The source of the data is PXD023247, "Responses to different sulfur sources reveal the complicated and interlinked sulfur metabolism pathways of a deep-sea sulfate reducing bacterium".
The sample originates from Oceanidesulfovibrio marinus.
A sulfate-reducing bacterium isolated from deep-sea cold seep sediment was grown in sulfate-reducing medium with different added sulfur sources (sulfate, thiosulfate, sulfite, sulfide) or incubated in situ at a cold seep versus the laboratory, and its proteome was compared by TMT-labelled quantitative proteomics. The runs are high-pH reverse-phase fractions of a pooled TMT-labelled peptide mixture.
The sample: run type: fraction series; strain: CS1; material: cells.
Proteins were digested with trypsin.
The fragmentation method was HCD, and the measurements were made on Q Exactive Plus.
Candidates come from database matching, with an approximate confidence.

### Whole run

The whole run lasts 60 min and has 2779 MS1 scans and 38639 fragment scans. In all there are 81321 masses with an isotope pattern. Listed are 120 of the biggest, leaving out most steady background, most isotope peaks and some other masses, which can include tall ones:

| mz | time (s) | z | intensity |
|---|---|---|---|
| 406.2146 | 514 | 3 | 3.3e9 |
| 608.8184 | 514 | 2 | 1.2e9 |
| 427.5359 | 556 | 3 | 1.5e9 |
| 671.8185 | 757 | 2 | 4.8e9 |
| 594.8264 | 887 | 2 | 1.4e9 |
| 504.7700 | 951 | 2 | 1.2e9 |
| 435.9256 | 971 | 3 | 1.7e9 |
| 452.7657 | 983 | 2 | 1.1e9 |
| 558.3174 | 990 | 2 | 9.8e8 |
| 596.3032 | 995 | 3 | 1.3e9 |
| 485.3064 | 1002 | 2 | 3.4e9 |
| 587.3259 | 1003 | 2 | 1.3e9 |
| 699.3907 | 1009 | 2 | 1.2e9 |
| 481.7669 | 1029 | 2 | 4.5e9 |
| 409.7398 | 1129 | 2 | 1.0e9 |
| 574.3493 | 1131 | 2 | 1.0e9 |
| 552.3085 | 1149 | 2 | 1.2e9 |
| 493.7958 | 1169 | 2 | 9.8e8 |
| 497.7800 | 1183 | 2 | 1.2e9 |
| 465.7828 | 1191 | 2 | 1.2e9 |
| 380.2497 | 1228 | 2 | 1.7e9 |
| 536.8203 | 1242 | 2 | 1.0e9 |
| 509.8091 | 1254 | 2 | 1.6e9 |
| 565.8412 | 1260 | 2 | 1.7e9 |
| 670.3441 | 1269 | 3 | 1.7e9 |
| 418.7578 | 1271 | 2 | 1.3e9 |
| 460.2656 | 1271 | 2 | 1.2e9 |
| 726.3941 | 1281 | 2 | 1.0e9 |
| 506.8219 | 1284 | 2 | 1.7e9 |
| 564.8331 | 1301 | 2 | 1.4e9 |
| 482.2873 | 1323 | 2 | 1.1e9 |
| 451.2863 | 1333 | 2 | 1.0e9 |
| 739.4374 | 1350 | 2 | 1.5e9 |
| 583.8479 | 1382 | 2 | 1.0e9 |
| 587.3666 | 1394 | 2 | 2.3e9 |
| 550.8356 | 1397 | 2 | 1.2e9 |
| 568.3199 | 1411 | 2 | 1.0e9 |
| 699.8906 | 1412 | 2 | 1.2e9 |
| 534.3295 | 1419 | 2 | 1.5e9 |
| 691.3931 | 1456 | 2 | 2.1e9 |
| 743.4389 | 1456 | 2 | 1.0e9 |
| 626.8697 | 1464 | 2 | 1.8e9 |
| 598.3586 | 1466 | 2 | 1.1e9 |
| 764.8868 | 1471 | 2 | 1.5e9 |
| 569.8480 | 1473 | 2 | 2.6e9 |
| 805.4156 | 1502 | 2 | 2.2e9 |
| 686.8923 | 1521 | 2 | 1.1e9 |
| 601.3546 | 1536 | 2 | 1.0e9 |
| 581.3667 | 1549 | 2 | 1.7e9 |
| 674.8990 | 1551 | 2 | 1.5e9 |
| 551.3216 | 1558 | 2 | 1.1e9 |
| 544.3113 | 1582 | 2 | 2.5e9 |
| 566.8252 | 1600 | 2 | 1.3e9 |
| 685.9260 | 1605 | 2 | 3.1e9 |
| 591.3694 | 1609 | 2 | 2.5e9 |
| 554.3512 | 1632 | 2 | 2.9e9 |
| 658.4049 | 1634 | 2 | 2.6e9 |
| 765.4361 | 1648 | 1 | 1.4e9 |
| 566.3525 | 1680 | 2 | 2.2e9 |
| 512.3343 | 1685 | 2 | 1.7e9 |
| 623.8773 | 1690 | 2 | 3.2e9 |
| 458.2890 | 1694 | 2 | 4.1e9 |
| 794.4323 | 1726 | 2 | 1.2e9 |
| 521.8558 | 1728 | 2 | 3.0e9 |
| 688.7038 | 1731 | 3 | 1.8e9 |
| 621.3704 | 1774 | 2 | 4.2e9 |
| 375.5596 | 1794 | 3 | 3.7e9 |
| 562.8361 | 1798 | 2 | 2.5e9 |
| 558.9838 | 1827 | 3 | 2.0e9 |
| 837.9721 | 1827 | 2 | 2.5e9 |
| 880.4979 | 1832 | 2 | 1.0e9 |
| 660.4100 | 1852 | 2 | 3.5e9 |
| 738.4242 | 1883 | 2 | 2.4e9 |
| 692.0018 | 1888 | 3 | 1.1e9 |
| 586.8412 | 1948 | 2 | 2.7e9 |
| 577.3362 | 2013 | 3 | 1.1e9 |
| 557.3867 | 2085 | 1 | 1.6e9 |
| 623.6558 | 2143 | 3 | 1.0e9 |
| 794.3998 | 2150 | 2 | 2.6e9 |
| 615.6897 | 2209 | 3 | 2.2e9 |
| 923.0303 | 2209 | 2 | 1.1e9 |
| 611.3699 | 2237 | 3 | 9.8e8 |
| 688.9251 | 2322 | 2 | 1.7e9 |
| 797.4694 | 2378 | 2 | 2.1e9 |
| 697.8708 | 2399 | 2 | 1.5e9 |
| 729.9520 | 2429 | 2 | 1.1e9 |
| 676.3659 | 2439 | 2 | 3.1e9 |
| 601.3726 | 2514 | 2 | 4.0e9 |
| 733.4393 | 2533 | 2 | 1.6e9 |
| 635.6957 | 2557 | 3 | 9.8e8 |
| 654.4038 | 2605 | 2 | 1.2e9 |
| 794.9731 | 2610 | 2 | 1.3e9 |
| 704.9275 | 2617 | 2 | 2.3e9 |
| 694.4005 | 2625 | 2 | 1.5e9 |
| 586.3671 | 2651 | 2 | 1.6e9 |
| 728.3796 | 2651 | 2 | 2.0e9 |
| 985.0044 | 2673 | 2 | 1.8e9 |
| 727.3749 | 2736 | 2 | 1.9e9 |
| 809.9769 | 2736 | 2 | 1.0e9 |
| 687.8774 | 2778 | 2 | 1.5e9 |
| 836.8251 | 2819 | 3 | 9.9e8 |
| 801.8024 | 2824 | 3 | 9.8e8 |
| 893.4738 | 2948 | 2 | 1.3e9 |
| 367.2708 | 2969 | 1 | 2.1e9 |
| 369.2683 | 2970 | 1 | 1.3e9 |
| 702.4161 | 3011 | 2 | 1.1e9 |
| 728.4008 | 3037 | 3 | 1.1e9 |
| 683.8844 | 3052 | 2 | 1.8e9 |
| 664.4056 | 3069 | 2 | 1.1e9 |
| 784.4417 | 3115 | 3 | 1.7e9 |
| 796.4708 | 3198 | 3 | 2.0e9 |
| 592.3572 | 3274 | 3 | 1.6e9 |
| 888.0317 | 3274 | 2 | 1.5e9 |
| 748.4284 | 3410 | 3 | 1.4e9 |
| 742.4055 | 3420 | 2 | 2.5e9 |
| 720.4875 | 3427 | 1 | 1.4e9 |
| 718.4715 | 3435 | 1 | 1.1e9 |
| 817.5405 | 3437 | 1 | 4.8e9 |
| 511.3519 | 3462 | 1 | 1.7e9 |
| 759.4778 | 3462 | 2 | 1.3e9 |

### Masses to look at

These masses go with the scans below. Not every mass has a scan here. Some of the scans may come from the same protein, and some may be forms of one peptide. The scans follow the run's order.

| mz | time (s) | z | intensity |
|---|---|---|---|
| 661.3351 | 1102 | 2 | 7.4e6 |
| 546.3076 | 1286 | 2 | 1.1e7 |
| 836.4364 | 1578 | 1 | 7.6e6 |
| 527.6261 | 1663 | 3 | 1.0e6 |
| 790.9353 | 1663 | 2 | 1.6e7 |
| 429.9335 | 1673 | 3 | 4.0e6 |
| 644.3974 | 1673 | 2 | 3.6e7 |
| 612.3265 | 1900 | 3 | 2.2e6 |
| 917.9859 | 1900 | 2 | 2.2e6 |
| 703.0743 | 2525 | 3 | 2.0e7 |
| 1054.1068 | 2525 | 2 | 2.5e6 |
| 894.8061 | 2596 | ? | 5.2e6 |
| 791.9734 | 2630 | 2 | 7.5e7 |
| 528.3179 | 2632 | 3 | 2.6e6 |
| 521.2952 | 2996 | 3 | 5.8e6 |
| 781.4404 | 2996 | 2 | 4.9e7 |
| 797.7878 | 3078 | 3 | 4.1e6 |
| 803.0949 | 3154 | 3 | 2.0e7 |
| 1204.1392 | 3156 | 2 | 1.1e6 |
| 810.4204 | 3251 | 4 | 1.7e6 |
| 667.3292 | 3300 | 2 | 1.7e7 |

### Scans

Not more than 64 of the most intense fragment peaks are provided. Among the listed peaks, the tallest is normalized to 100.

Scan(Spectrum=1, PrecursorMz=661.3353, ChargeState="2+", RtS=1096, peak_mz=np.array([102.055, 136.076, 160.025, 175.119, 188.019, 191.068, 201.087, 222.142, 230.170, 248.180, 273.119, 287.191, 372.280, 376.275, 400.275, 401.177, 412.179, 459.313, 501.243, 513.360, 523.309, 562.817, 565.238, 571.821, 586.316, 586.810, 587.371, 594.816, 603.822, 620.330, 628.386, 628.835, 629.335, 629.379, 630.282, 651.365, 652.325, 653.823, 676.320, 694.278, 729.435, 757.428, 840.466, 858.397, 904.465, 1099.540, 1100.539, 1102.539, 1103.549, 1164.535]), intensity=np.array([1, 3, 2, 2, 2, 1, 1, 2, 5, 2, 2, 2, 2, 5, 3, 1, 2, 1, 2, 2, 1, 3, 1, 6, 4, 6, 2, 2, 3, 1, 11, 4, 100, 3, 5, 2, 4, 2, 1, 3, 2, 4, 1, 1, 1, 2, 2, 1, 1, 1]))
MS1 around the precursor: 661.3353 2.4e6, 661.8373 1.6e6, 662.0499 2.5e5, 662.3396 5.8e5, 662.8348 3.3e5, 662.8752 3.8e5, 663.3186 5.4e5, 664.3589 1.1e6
Peptide: [TMT6plex]-GIIDEM[Oxidation]QRD
Certainty: 99%
Protein: PAS domain-containing protein (E8L03_18510, A0ABX6NJG5)
Fragment annotation: immonium E at 102.06; intact tag at 230.17; y_2-17 at 273.12; b_1 at 287.19; a_2 at 372.28; b_2 at 400.28; y_3-17 at 401.18; y_4-64 at 501.24; b_3 at 513.36; y_4 at 565.24; b_8^2 at 594.82; b_4 at 628.39; precursor-64^2 at 629.34; y_5-64 at 630.28; precursor-18^2 at 652.33; y_5 at 694.28; a_5 at 729.44; b_5 at 757.43; b_6-64 at 840.47; y_7-64 at 858.40; b_6 at 904.47

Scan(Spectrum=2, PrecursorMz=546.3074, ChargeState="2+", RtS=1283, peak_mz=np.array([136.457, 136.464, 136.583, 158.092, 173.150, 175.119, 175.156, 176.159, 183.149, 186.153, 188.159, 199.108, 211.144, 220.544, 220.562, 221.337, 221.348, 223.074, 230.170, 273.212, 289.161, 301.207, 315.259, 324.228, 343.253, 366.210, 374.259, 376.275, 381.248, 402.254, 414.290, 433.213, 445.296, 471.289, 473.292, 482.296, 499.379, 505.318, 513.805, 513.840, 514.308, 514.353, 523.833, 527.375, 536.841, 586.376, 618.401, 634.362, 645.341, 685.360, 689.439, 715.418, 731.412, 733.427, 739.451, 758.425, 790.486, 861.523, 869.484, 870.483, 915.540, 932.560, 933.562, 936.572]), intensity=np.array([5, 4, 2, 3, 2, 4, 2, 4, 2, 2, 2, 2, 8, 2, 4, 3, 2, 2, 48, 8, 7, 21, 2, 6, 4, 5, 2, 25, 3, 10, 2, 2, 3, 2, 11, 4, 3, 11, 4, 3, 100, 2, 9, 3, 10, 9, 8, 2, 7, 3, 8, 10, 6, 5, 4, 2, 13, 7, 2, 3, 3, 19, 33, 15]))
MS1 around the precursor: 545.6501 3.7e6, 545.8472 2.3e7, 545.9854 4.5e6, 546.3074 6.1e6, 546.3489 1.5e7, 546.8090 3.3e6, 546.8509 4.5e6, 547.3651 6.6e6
Peptide: [TMT6plex]-IAIM[Oxidation]EGGR
Certainty: 90%
Protein: Glycine betaine/L-proline ABC transporter ATP-binding protein ProV (proV, A0ABX6NLA9)
Fragment annotation: y_1-17 at 158.09; y_1 at 175.12; intact tag at 230.17; y_3 at 289.16; a_1 at 315.26; b_1 at 343.25; b_2 at 414.29; a_3 at 499.38; precursor-64^2 at 514.31; b_3 at 527.38; y_7-64 at 685.36; b_5-64 at 739.45

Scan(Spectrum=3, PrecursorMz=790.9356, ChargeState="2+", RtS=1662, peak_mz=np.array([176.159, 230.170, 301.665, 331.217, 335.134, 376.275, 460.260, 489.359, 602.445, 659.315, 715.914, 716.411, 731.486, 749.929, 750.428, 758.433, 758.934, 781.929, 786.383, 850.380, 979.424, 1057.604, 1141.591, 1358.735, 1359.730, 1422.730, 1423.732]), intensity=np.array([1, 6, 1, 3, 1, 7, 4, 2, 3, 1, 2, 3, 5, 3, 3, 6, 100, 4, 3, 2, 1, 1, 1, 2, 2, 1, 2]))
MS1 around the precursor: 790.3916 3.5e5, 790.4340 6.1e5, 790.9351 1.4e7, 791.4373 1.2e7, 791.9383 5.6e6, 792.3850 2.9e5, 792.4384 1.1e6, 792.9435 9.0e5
Peptide: [TMT6plex]-TEM[Oxidation]QDELLK[TMT6plex]
Certainty: 99%
Protein: Glycine betaine/L-proline ABC transporter ATP-binding protein ProV (proV, A0ABX6NLA9)
Fragment annotation: intact tag at 230.17; b_1 at 331.22; y_1 at 376.28; b_2 at 460.26; y_2 at 489.36; y_3 at 602.45; y_4 at 731.49; precursor-64^2 at 758.93; precursor-18^2 at 781.93; b_5-64 at 786.38; b_5 at 850.38; b_6 at 979.42; y_7-64 at 1057.60; b_8-64 at 1141.59

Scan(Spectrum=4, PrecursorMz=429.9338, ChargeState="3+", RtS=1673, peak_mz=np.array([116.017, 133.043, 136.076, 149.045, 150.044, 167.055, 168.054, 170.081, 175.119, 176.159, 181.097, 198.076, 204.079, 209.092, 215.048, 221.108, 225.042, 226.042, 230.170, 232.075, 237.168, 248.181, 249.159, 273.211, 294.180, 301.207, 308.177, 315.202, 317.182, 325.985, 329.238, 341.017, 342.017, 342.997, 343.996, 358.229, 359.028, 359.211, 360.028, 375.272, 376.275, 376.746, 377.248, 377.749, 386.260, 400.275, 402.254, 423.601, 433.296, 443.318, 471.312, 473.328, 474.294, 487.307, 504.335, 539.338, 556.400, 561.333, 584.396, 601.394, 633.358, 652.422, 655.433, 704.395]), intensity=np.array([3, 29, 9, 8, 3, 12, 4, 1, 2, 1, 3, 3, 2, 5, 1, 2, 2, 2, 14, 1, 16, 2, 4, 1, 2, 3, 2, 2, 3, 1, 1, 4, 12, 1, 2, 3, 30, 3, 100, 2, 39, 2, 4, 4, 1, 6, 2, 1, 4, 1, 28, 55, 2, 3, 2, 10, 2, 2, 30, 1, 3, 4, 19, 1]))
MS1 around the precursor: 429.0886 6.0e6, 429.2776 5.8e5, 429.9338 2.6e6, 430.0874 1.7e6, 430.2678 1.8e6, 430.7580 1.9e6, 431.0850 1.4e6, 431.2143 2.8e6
Peptide: [TMT6plex]-AVAIAC[Carbamidomethyl]PK[TMT6plex]
Certainty: 99%
Protein: 4Fe-4S ferredoxin (E8L03_12235, A0ABX6NM54)
Fragment annotation: immonium C(cam) at 133.04; intact tag at 230.17; y_2^2 at 237.17; a_1 at 273.21; b_1 at 301.21; y_3^2 at 317.18; y_1 at 376.28; b_2 at 400.28; a_3 at 443.32; b_3 at 471.31; y_2 at 473.33; a_4 at 556.40; b_4 at 584.40; y_3 at 633.36; b_5 at 655.43; y_4 at 704.40

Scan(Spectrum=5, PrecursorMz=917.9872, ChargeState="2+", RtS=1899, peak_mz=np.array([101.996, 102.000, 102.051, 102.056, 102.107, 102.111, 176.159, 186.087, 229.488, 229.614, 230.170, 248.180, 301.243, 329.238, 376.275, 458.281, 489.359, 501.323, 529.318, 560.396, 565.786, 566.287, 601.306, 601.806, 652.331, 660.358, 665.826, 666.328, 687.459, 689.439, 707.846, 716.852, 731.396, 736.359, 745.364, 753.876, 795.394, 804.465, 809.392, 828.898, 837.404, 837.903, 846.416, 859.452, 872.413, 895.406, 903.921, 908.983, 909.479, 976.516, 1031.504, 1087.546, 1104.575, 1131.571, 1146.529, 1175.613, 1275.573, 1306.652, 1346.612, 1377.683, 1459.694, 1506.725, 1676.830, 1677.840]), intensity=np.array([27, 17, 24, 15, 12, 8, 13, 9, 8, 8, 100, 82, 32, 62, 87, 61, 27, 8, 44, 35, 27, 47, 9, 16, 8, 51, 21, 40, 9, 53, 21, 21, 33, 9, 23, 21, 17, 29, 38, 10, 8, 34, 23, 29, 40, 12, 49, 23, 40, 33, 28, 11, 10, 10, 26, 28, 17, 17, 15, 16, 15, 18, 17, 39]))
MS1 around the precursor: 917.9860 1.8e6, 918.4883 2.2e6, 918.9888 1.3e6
Peptide: [TMT6plex]-VEAMAQGDDEALK[TMT6plex]
Certainty: 99%
Protein: Acylphosphatase (E8L03_06675, A0ABX6NDF7)
Fragment annotation: immonium E at 102.06; QG internal at 186.09; intact tag at 230.17; a_1 at 301.24; b_1 at 329.24; y_1 at 376.28; b_2 at 458.28; y_2 at 489.36; a_3 at 501.32; b_3 at 529.32; y_3 at 560.40; b_4 at 660.36; y_4 at 689.44; b_5 at 731.40; y_12^2 at 753.88; y_5 at 804.47; b_6 at 859.45; precursor-18^2 at 908.98; precursor-17^2 at 909.48; y_7 at 976.52; b_8 at 1031.50; y_8-17 at 1087.55; y_8 at 1104.58; b_9 at 1146.53; y_9 at 1175.61; b_10 at 1275.57; y_10 at 1306.65; b_11 at 1346.61; y_11 at 1377.68; b_12 at 1459.69; y_12 at 1506.73

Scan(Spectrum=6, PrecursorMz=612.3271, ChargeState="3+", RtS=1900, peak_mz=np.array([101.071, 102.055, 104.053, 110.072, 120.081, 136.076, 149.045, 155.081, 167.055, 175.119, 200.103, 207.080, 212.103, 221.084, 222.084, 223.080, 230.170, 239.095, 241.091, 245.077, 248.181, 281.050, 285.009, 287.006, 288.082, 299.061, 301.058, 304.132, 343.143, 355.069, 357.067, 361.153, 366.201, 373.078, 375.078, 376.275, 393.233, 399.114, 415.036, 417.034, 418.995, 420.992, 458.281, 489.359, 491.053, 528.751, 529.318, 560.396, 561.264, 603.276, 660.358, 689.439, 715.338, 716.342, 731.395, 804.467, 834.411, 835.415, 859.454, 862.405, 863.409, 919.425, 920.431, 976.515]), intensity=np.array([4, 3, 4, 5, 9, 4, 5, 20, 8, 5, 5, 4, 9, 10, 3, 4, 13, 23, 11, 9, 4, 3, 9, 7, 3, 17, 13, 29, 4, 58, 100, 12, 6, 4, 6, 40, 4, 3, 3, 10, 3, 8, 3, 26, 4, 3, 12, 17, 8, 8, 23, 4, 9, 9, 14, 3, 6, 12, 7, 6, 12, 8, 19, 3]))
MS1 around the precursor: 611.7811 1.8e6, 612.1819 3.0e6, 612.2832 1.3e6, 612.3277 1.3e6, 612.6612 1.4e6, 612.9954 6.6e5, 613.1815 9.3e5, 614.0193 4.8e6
The same neutral mass as scan 5, at another charge and at about the same time. Shared peaks include that scan's b_5, b_6, y_1, y_2, y_3, y_4, y_5 and y_7.
Peptide: [TMT6plex]-VEAMAQGDDEALK[TMT6plex]
Certainty: 99%
Protein: Acylphosphatase (E8L03_06675, A0ABX6NDF7)
Fragment annotation: immonium Q at 101.07; immonium E at 102.06; immonium M at 104.05; intact tag at 230.17; GDD internal at 288.08; y_1 at 376.28; b_2 at 458.28; y_2 at 489.36; b_3 at 529.32; y_3 at 560.40; b_4 at 660.36; y_4 at 689.44; b_5 at 731.40; y_5 at 804.47; b_6 at 859.45; y_7 at 976.52

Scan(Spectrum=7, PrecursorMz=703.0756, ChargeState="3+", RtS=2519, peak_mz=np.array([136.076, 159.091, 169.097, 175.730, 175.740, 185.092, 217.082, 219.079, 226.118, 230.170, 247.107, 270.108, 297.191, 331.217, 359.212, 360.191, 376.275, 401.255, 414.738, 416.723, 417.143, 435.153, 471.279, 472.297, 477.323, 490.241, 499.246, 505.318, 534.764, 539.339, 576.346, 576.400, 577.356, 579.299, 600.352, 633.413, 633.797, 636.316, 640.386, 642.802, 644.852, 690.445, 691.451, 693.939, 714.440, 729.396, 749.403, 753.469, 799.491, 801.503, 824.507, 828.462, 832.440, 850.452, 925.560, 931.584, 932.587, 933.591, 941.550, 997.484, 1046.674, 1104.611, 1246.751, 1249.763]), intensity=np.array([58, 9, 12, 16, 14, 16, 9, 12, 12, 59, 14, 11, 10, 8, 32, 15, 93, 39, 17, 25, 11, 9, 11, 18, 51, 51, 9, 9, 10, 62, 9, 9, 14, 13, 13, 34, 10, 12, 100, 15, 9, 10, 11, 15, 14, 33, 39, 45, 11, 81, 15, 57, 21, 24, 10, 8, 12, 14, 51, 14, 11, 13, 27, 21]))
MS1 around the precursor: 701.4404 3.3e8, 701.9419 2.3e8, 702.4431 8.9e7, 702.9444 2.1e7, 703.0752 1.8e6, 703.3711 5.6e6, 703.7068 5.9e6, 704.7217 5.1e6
Peptide: [TMT6plex]-IEQEVLYTTPAGVTK[TMT6plex]
Certainty: 98%
Protein: PAS domain-containing protein (E8L03_18510, A0ABX6NJG5)
Fragment annotation: immonium Y at 136.08; PA internal at 169.10; PAG internal at 226.12; intact tag at 230.17; y_1 at 376.28; y_6^2 at 401.26; b_2 at 472.30; y_2 at 477.32; b_3 at 600.35; y_4 at 633.41; b_4 at 729.40; y_6 at 801.50; b_5 at 828.46; b_6 at 941.55; b_7 at 1104.61
Probable co-eluting peptide: [TMT6plex]-YADGLTM[Oxidation]ADTAITYK[TMT6plex]/3 at m/z 703.37, with y_2 at 539.34; b_3 at 579.30; b_4 at 636.32; y_3 at 640.39; b_5 at 749.40; y_4 at 753.47; y_5 at 824.51; b_6 at 850.45; y_6 at 925.56; b_7 at 997.48

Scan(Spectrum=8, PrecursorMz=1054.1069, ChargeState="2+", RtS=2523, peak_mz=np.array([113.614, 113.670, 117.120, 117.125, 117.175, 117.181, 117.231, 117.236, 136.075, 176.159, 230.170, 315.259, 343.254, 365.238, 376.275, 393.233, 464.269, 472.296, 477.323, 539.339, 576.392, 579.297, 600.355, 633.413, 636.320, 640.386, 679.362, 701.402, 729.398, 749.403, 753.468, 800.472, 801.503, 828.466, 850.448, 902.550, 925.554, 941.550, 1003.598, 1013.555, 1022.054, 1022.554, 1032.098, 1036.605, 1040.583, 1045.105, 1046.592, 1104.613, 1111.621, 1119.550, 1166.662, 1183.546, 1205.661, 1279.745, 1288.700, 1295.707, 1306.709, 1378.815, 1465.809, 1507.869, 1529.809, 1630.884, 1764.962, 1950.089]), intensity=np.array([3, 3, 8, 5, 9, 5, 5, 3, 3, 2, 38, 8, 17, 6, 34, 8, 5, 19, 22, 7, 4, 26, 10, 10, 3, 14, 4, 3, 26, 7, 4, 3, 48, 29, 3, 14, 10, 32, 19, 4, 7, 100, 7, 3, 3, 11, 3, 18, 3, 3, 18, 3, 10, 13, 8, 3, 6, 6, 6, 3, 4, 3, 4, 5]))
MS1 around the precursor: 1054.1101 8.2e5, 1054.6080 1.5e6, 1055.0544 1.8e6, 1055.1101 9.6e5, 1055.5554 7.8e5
Same neutral mass as scan 7, in a different charge state and at about the same time. The peaks in common include scan 7's b_4, b_5, b_6, b_7, y_1, y_2, y_4 and y_6.
Peptide: [TMT6plex]-IEQEVLYTTPAGVTK[TMT6plex]
Certainty: 99%
Protein: PAS domain-containing protein (E8L03_18510, A0ABX6NJG5)
Fragment annotation: immonium Y at 136.08; intact tag at 230.17; a_1 at 315.26; b_1 at 343.25; y_1 at 376.28; b_2 at 472.30; y_2 at 477.32; y_3 at 576.39; b_3 at 600.36; y_4 at 633.41; a_4 at 701.40; b_4 at 729.40; a_5 at 800.47; y_6 at 801.50; b_5 at 828.47; y_7 at 902.55; b_6 at 941.55; y_8 at 1003.60; precursor-18^2 at 1045.11; b_7 at 1104.61; y_9 at 1166.66; b_8 at 1205.66; y_10 at 1279.75; b_9-18 at 1288.70; b_9 at 1306.71; y_11 at 1378.82; y_12 at 1507.87; b_13 at 1630.88; y_14 at 1764.96
Probable co-eluting peptide: [TMT6plex]-YADGLTM[Oxidation]ADTAITYK[TMT6plex]/2 at m/z 1054.55, with b_2 at 464.27; y_2 at 539.34; b_3 at 579.30; b_4 at 636.32; y_3 at 640.39; b_5 at 749.40; y_4 at 753.47; b_6 at 850.45; y_6 at 925.55; y_7 at 1040.58; y_8 at 1111.62; b_9 at 1183.55; y_12 at 1529.81

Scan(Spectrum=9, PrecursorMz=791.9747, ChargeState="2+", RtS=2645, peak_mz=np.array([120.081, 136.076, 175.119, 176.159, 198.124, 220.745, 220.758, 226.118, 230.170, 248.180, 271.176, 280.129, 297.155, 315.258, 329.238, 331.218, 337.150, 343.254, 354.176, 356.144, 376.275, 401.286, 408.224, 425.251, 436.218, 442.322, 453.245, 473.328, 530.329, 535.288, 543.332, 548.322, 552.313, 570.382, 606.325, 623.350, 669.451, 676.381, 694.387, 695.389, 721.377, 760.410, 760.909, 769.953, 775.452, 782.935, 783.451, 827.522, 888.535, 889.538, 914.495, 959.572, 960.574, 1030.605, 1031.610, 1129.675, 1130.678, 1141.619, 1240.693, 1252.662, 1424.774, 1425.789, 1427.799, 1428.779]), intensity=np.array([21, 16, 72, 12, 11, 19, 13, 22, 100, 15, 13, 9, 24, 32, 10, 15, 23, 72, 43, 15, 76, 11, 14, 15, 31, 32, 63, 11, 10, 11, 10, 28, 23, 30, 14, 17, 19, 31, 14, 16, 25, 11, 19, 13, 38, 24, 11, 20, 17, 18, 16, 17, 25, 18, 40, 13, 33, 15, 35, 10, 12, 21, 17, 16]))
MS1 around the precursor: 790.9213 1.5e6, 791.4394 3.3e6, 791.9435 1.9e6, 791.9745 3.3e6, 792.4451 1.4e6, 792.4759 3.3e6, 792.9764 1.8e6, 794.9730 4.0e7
Peptide: [TMT6plex]-IVQVGTPEEILR
Certainty: 99%
Protein: Glycine betaine/L-proline ABC transporter ATP-binding protein ProV (proV, A0ABX6NLA9)
Fragment annotation: y_1 at 175.12; intact tag at 230.17; y_2-17 at 271.18; a_1 at 315.26; b_1 at 343.25; PEE internal at 356.14; y_3 at 401.29; b_2 at 442.32; y_4 at 530.33; b_3 at 570.38; b_4 at 669.45; precursor-17^2 at 783.45; b_6 at 827.52; y_8 at 914.50; y_10 at 1141.62; y_11 at 1240.69

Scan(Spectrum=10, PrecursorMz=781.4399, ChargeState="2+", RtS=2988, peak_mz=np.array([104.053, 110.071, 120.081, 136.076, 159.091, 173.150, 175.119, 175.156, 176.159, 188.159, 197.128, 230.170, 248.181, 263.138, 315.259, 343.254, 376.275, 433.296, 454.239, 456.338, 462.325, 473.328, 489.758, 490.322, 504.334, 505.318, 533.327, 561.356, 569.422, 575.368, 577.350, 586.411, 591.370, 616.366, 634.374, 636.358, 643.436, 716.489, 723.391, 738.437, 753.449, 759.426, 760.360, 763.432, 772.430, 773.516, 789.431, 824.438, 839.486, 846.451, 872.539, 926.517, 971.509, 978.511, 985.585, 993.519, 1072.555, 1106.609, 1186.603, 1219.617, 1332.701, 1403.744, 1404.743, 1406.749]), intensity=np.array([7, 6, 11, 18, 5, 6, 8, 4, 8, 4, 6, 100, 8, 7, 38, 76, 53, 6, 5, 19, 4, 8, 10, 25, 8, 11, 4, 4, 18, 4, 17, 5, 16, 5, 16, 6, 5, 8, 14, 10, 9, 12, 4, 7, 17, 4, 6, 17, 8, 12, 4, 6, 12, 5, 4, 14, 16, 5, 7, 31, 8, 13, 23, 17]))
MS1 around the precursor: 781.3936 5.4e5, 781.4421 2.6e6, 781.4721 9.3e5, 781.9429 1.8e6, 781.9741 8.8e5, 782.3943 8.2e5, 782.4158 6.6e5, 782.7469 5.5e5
Peptide: [TMT6plex]-IFTFTSMEK[TMT6plex]
Certainty: 99%
Protein: PAS domain-containing protein (E8L03_18510, A0ABX6NJG5)
Fragment annotation: immonium M at 104.05; immonium F at 120.08; intact tag at 230.17; a_1 at 315.26; b_1 at 343.25; y_1 at 376.28; a_2 at 462.33; b_2 at 490.32; y_2 at 505.32; b_3 at 591.37; y_3 at 636.36; y_4 at 723.39; b_4 at 738.44; precursor-18^2 at 772.43; y_5 at 824.44; b_5 at 839.49; b_6 at 926.52; y_6 at 971.51; y_7 at 1072.56; b_8 at 1186.60; y_8 at 1219.62

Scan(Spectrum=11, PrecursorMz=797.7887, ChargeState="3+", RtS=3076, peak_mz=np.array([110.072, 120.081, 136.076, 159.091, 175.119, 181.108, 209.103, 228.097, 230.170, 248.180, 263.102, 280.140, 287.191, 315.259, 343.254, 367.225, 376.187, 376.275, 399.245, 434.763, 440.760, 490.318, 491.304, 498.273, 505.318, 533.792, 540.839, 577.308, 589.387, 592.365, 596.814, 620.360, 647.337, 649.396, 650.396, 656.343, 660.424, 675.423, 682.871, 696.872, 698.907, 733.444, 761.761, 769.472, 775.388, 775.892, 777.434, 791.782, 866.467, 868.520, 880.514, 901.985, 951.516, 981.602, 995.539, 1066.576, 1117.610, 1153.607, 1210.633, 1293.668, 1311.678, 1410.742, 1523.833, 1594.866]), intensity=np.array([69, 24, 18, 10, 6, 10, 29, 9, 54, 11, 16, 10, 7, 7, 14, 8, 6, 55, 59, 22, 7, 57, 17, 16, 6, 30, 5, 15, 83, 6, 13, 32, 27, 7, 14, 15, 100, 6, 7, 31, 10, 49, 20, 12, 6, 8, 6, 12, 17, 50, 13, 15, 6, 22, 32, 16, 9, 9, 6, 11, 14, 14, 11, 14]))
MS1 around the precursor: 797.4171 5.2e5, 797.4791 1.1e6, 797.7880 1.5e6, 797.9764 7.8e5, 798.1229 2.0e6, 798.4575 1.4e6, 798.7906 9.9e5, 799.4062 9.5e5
Peptide: [TMT6plex]-GYGLIFDASGTVIAHAVNK[TMT6plex]
Certainty: 99%
Protein: PAS domain-containing protein (E8L03_18510, A0ABX6NJG5)
Fragment annotation: immonium H at 110.07; immonium F at 120.08; immonium Y at 136.08; AH-28 internal at 181.11; AH internal at 209.10; intact tag at 230.17; FD internal at 263.10; AHA internal at 280.14; b_1 at 287.19; IFD internal at 376.19; y_1 at 376.28; y_5^2 at 399.25; y_6^2 at 434.76; y_2 at 490.32; y_7^2 at 491.30; y_8^2 at 540.84; y_3 at 589.39; a_4 at 592.37; b_4 at 620.36; y_4 at 660.42; y_12^2 at 698.91; b_5 at 733.44; precursor-18^3 at 791.78; b_15^2 at 866.47; y_6 at 868.52; b_6 at 880.51; b_16^2 at 901.99; b_17^2 at 951.52; y_7 at 981.60; b_7 at 995.54; b_8 at 1066.58; b_9 at 1153.61; b_10 at 1210.63; b_11-18 at 1293.67; b_11 at 1311.68; b_12 at 1410.74; b_13 at 1523.83; b_14 at 1594.87

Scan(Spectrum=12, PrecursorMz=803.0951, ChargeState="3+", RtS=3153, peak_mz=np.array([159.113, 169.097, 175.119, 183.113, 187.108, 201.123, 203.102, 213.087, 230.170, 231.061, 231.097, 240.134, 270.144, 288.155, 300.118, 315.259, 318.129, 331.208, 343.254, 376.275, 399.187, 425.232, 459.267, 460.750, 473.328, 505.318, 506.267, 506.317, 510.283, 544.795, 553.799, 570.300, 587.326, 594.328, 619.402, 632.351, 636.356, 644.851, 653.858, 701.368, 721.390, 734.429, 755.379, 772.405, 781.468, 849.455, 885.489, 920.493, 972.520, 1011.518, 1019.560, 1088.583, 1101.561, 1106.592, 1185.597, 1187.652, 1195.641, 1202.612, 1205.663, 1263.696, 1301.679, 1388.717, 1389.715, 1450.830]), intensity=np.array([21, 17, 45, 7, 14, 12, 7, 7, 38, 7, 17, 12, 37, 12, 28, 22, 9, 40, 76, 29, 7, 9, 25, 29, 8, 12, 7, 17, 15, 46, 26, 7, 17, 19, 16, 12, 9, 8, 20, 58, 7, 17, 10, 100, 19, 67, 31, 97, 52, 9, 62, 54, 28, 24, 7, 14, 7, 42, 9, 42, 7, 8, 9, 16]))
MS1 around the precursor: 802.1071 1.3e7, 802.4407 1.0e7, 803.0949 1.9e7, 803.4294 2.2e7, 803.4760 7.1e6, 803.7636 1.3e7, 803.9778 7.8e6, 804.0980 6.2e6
Peptide: [TMT6plex]-LYLDDAVSVTESLANQQGVR
Certainty: 99%
Protein: PAS domain-containing protein (E8L03_18510, A0ABX6NJG5)
Fragment annotation: VS-28 internal at 159.11; VS-18 internal at 169.10; y_1 at 175.12; VT-18 internal at 183.11; VS internal at 187.11; VT internal at 201.12; TE-28 internal at 203.10; TE-18 internal at 213.09; intact tag at 230.17; DD internal at 231.06; TE internal at 231.10; SVT-18 internal at 270.14; SVT internal at 288.16; TES-18 internal at 300.12; a_1 at 315.26; TES internal at 318.13; y_3 at 331.21; b_1 at 343.25; y_4 at 459.27; b_2 at 506.32; y_5-17 at 570.30; y_5 at 587.33; b_3 at 619.40; y_6 at 701.37; b_4 at 734.43; y_7-17 at 755.38; y_7 at 772.41; b_5 at 849.46; y_8 at 885.49; b_6 at 920.49; y_9 at 972.52; b_7 at 1019.56; b_8-18 at 1088.58; y_10 at 1101.56; b_8 at 1106.59; b_9-18 at 1187.65; y_11 at 1202.61; b_9 at 1205.66; y_12 at 1301.68; y_13 at 1388.72; y_13+i at 1389.72

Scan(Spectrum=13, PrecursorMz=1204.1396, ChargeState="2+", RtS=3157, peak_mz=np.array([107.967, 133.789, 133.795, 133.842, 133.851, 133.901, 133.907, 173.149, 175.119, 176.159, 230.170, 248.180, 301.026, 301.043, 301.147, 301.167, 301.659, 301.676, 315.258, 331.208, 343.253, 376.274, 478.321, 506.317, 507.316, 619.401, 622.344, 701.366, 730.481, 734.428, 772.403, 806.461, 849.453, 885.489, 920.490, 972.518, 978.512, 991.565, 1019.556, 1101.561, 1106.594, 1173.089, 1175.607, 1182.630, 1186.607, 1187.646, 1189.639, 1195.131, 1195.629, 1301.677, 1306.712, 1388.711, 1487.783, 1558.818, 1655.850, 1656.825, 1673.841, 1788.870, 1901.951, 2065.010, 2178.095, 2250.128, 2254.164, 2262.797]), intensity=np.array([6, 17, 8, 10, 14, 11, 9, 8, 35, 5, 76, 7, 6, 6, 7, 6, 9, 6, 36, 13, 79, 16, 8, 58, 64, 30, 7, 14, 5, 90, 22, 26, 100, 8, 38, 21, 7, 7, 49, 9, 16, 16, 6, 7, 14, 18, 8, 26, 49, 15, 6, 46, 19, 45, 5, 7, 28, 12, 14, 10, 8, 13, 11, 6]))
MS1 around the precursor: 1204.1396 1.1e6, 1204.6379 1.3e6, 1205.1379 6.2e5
Same neutral mass as scan 12, at another charge and at about the same time. Shared peaks include that scan's y_3, y_6, y_7, y_8, y_9, y_10, y_12 and y_13.
Peptide: [TMT6plex]-LYLDDAVSVTESLANQQGVR
Certainty: 99%
Protein: PAS domain-containing protein (E8L03_18510, A0ABX6NJG5)
Fragment annotation: y_1 at 175.12; intact tag at 230.17; a_1 at 315.26; y_3 at 331.21; b_1 at 343.25; a_2 at 478.32; b_2 at 506.32; b_3 at 619.40; y_6 at 701.37; b_4 at 734.43; y_7 at 772.40; b_5 at 849.45; y_8 at 885.49; b_6 at 920.49; y_9 at 972.52; a_7 at 991.57; b_7 at 1019.56; y_10 at 1101.56; b_8 at 1106.59; b_9-18 at 1187.65; precursor-18^2 at 1195.13; precursor-17^2 at 1195.63; y_12 at 1301.68; b_10 at 1306.71; y_13 at 1388.71; y_14 at 1487.78; y_15 at 1558.82; y_16-17 at 1656.83; y_16 at 1673.84; y_17 at 1788.87; y_18 at 1901.95; y_19 at 2065.01

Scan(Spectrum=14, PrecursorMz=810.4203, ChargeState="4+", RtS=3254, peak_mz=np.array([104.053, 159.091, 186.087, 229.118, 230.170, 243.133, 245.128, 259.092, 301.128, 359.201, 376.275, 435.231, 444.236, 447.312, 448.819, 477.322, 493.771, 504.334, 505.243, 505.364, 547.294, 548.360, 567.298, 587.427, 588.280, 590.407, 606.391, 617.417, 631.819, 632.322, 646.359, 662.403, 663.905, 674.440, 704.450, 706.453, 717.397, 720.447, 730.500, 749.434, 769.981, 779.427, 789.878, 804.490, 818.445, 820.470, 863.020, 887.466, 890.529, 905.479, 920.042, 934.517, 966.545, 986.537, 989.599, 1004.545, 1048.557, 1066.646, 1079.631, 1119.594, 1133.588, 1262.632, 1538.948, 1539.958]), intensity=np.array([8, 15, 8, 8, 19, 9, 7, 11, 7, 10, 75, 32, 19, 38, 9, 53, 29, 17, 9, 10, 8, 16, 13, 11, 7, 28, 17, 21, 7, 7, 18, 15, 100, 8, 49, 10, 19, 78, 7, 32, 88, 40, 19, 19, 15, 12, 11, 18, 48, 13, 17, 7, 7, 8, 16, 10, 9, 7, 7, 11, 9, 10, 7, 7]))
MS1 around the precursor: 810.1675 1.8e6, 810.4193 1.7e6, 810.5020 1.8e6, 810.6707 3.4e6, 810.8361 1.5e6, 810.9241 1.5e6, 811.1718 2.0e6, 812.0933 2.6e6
Peptide: [TMT6plex]-TSEVATSVEEMNATVLEVANNASNTAK[TMT6plex]
Certainty: 99%
Protein: PAS domain-containing protein (E8L03_18510, A0ABX6NJG5)
Fragment annotation: immonium M at 104.05; intact tag at 230.17; y_1 at 376.28; y_2 at 447.31; b_3 at 547.29; y_3 at 548.36; b_4 at 646.36; y_4 at 662.40; b_5 at 717.40; y_5 at 749.43; b_6 at 818.45; y_6 at 820.47; b_7-18 at 887.47; b_7 at 905.48; y_7 at 934.52; b_8-18 at 986.54; b_8 at 1004.55; y_8 at 1048.56; y_9 at 1119.59; b_9 at 1133.59; b_10 at 1262.63

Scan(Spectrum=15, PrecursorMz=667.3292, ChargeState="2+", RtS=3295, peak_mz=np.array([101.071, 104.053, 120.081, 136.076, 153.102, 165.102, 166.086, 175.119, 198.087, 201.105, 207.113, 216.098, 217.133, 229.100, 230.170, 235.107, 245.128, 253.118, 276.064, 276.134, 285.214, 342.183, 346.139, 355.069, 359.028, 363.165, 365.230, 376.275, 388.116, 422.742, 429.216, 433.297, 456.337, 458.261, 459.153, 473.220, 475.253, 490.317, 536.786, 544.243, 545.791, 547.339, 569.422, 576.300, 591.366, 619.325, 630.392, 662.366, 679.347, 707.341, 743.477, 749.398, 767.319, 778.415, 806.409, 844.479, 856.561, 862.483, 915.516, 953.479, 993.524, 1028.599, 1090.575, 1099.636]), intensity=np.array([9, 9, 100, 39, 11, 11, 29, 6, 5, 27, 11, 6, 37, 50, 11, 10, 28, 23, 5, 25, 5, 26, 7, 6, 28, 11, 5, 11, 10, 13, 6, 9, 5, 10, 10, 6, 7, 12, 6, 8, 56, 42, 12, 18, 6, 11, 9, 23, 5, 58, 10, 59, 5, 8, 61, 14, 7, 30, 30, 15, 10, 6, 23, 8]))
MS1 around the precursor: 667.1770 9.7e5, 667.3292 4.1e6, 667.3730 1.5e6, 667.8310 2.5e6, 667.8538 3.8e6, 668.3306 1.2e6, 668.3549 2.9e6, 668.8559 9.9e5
Peptide: [TMT6plex]-NMTMVFQSF
Certainty: 99%
Protein: Glycine betaine/L-proline ABC transporter ATP-binding protein ProV (proV, A0ABX6NLA9)
Fragment annotation: immonium Q at 101.07; immonium M at 104.05; immonium F at 120.08; y_1 at 166.09; intact tag at 230.17; y_2-18 at 235.11; y_2 at 253.12; y_3-18 at 363.17; b_2 at 475.25; b_3 at 576.30; a_4 at 679.35; b_4 at 707.34; a_5 at 778.42; b_5 at 806.41; b_6 at 953.48

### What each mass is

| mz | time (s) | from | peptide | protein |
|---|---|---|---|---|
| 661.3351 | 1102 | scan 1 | [TMT6plex]-GIIDEM[Oxidation]QRD | PAS domain-containing protein (A0ABX6NJG5) |
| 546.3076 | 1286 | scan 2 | [TMT6plex]-IAIM[Oxidation]EGGR | proV |
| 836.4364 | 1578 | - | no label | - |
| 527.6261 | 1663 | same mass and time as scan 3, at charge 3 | [TMT6plex]-TEM[Oxidation]QDELLK[TMT6plex] | proV |
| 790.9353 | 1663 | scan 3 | [TMT6plex]-TEM[Oxidation]QDELLK[TMT6plex] | proV |
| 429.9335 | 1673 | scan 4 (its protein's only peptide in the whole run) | [TMT6plex]-AVAIAC[Carbamidomethyl]PK[TMT6plex] | 4Fe-4S ferredoxin (A0ABX6NM54) (rests on one peptide) |
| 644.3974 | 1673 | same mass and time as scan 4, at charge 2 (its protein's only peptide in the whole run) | [TMT6plex]-AVAIAC[Carbamidomethyl]PK[TMT6plex] | 4Fe-4S ferredoxin (A0ABX6NM54) (rests on one peptide) |
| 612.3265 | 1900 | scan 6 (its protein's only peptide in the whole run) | [TMT6plex]-VEAMAQGDDEALK[TMT6plex] | Acylphosphatase (A0ABX6NDF7) (rests on one peptide) |
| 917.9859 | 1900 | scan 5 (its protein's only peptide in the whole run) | [TMT6plex]-VEAMAQGDDEALK[TMT6plex] | Acylphosphatase (A0ABX6NDF7) (rests on one peptide) |
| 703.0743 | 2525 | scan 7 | [TMT6plex]-IEQEVLYTTPAGVTK[TMT6plex] | PAS domain-containing protein (A0ABX6NJG5) |
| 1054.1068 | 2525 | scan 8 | [TMT6plex]-IEQEVLYTTPAGVTK[TMT6plex] | PAS domain-containing protein (A0ABX6NJG5) |
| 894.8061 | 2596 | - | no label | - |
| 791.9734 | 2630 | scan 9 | [TMT6plex]-IVQVGTPEEILR | proV |
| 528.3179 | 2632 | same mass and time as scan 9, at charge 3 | [TMT6plex]-IVQVGTPEEILR | proV |
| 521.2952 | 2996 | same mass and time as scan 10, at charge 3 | [TMT6plex]-IFTFTSMEK[TMT6plex] | PAS domain-containing protein (A0ABX6NJG5) |
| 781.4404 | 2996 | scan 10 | [TMT6plex]-IFTFTSMEK[TMT6plex] | PAS domain-containing protein (A0ABX6NJG5) |
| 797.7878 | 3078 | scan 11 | [TMT6plex]-GYGLIFDASGTVIAHAVNK[TMT6plex] | PAS domain-containing protein (A0ABX6NJG5) |
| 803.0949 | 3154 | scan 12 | [TMT6plex]-LYLDDAVSVTESLANQQGVR | PAS domain-containing protein (A0ABX6NJG5) |
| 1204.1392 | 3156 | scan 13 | [TMT6plex]-LYLDDAVSVTESLANQQGVR | PAS domain-containing protein (A0ABX6NJG5) |
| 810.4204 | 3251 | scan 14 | [TMT6plex]-TSEVATSVEEMNATVLEVANNASNTAK[TMT6plex] | PAS domain-containing protein (A0ABX6NJG5) |
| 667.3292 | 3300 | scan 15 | [TMT6plex]-NMTMVFQSF | proV |

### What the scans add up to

- Scans 1, 7, 8, 10, 11, 12, 13 and 14: 6 peptides of PAS domain-containing protein (E8L03_18510, A0ABX6NJG5). These scans cover residues 57-76, 201-219, 253-261, 430-444, 526-552 and 762-770 of its 770 residues.
- Scans 2, 3, 9 and 15: 4 peptides of Glycine betaine/L-proline ABC transporter ATP-binding protein ProV (proV, A0ABX6NLA9). These scans cover residues 107-115, 201-209 and 235-254 of its 406 residues.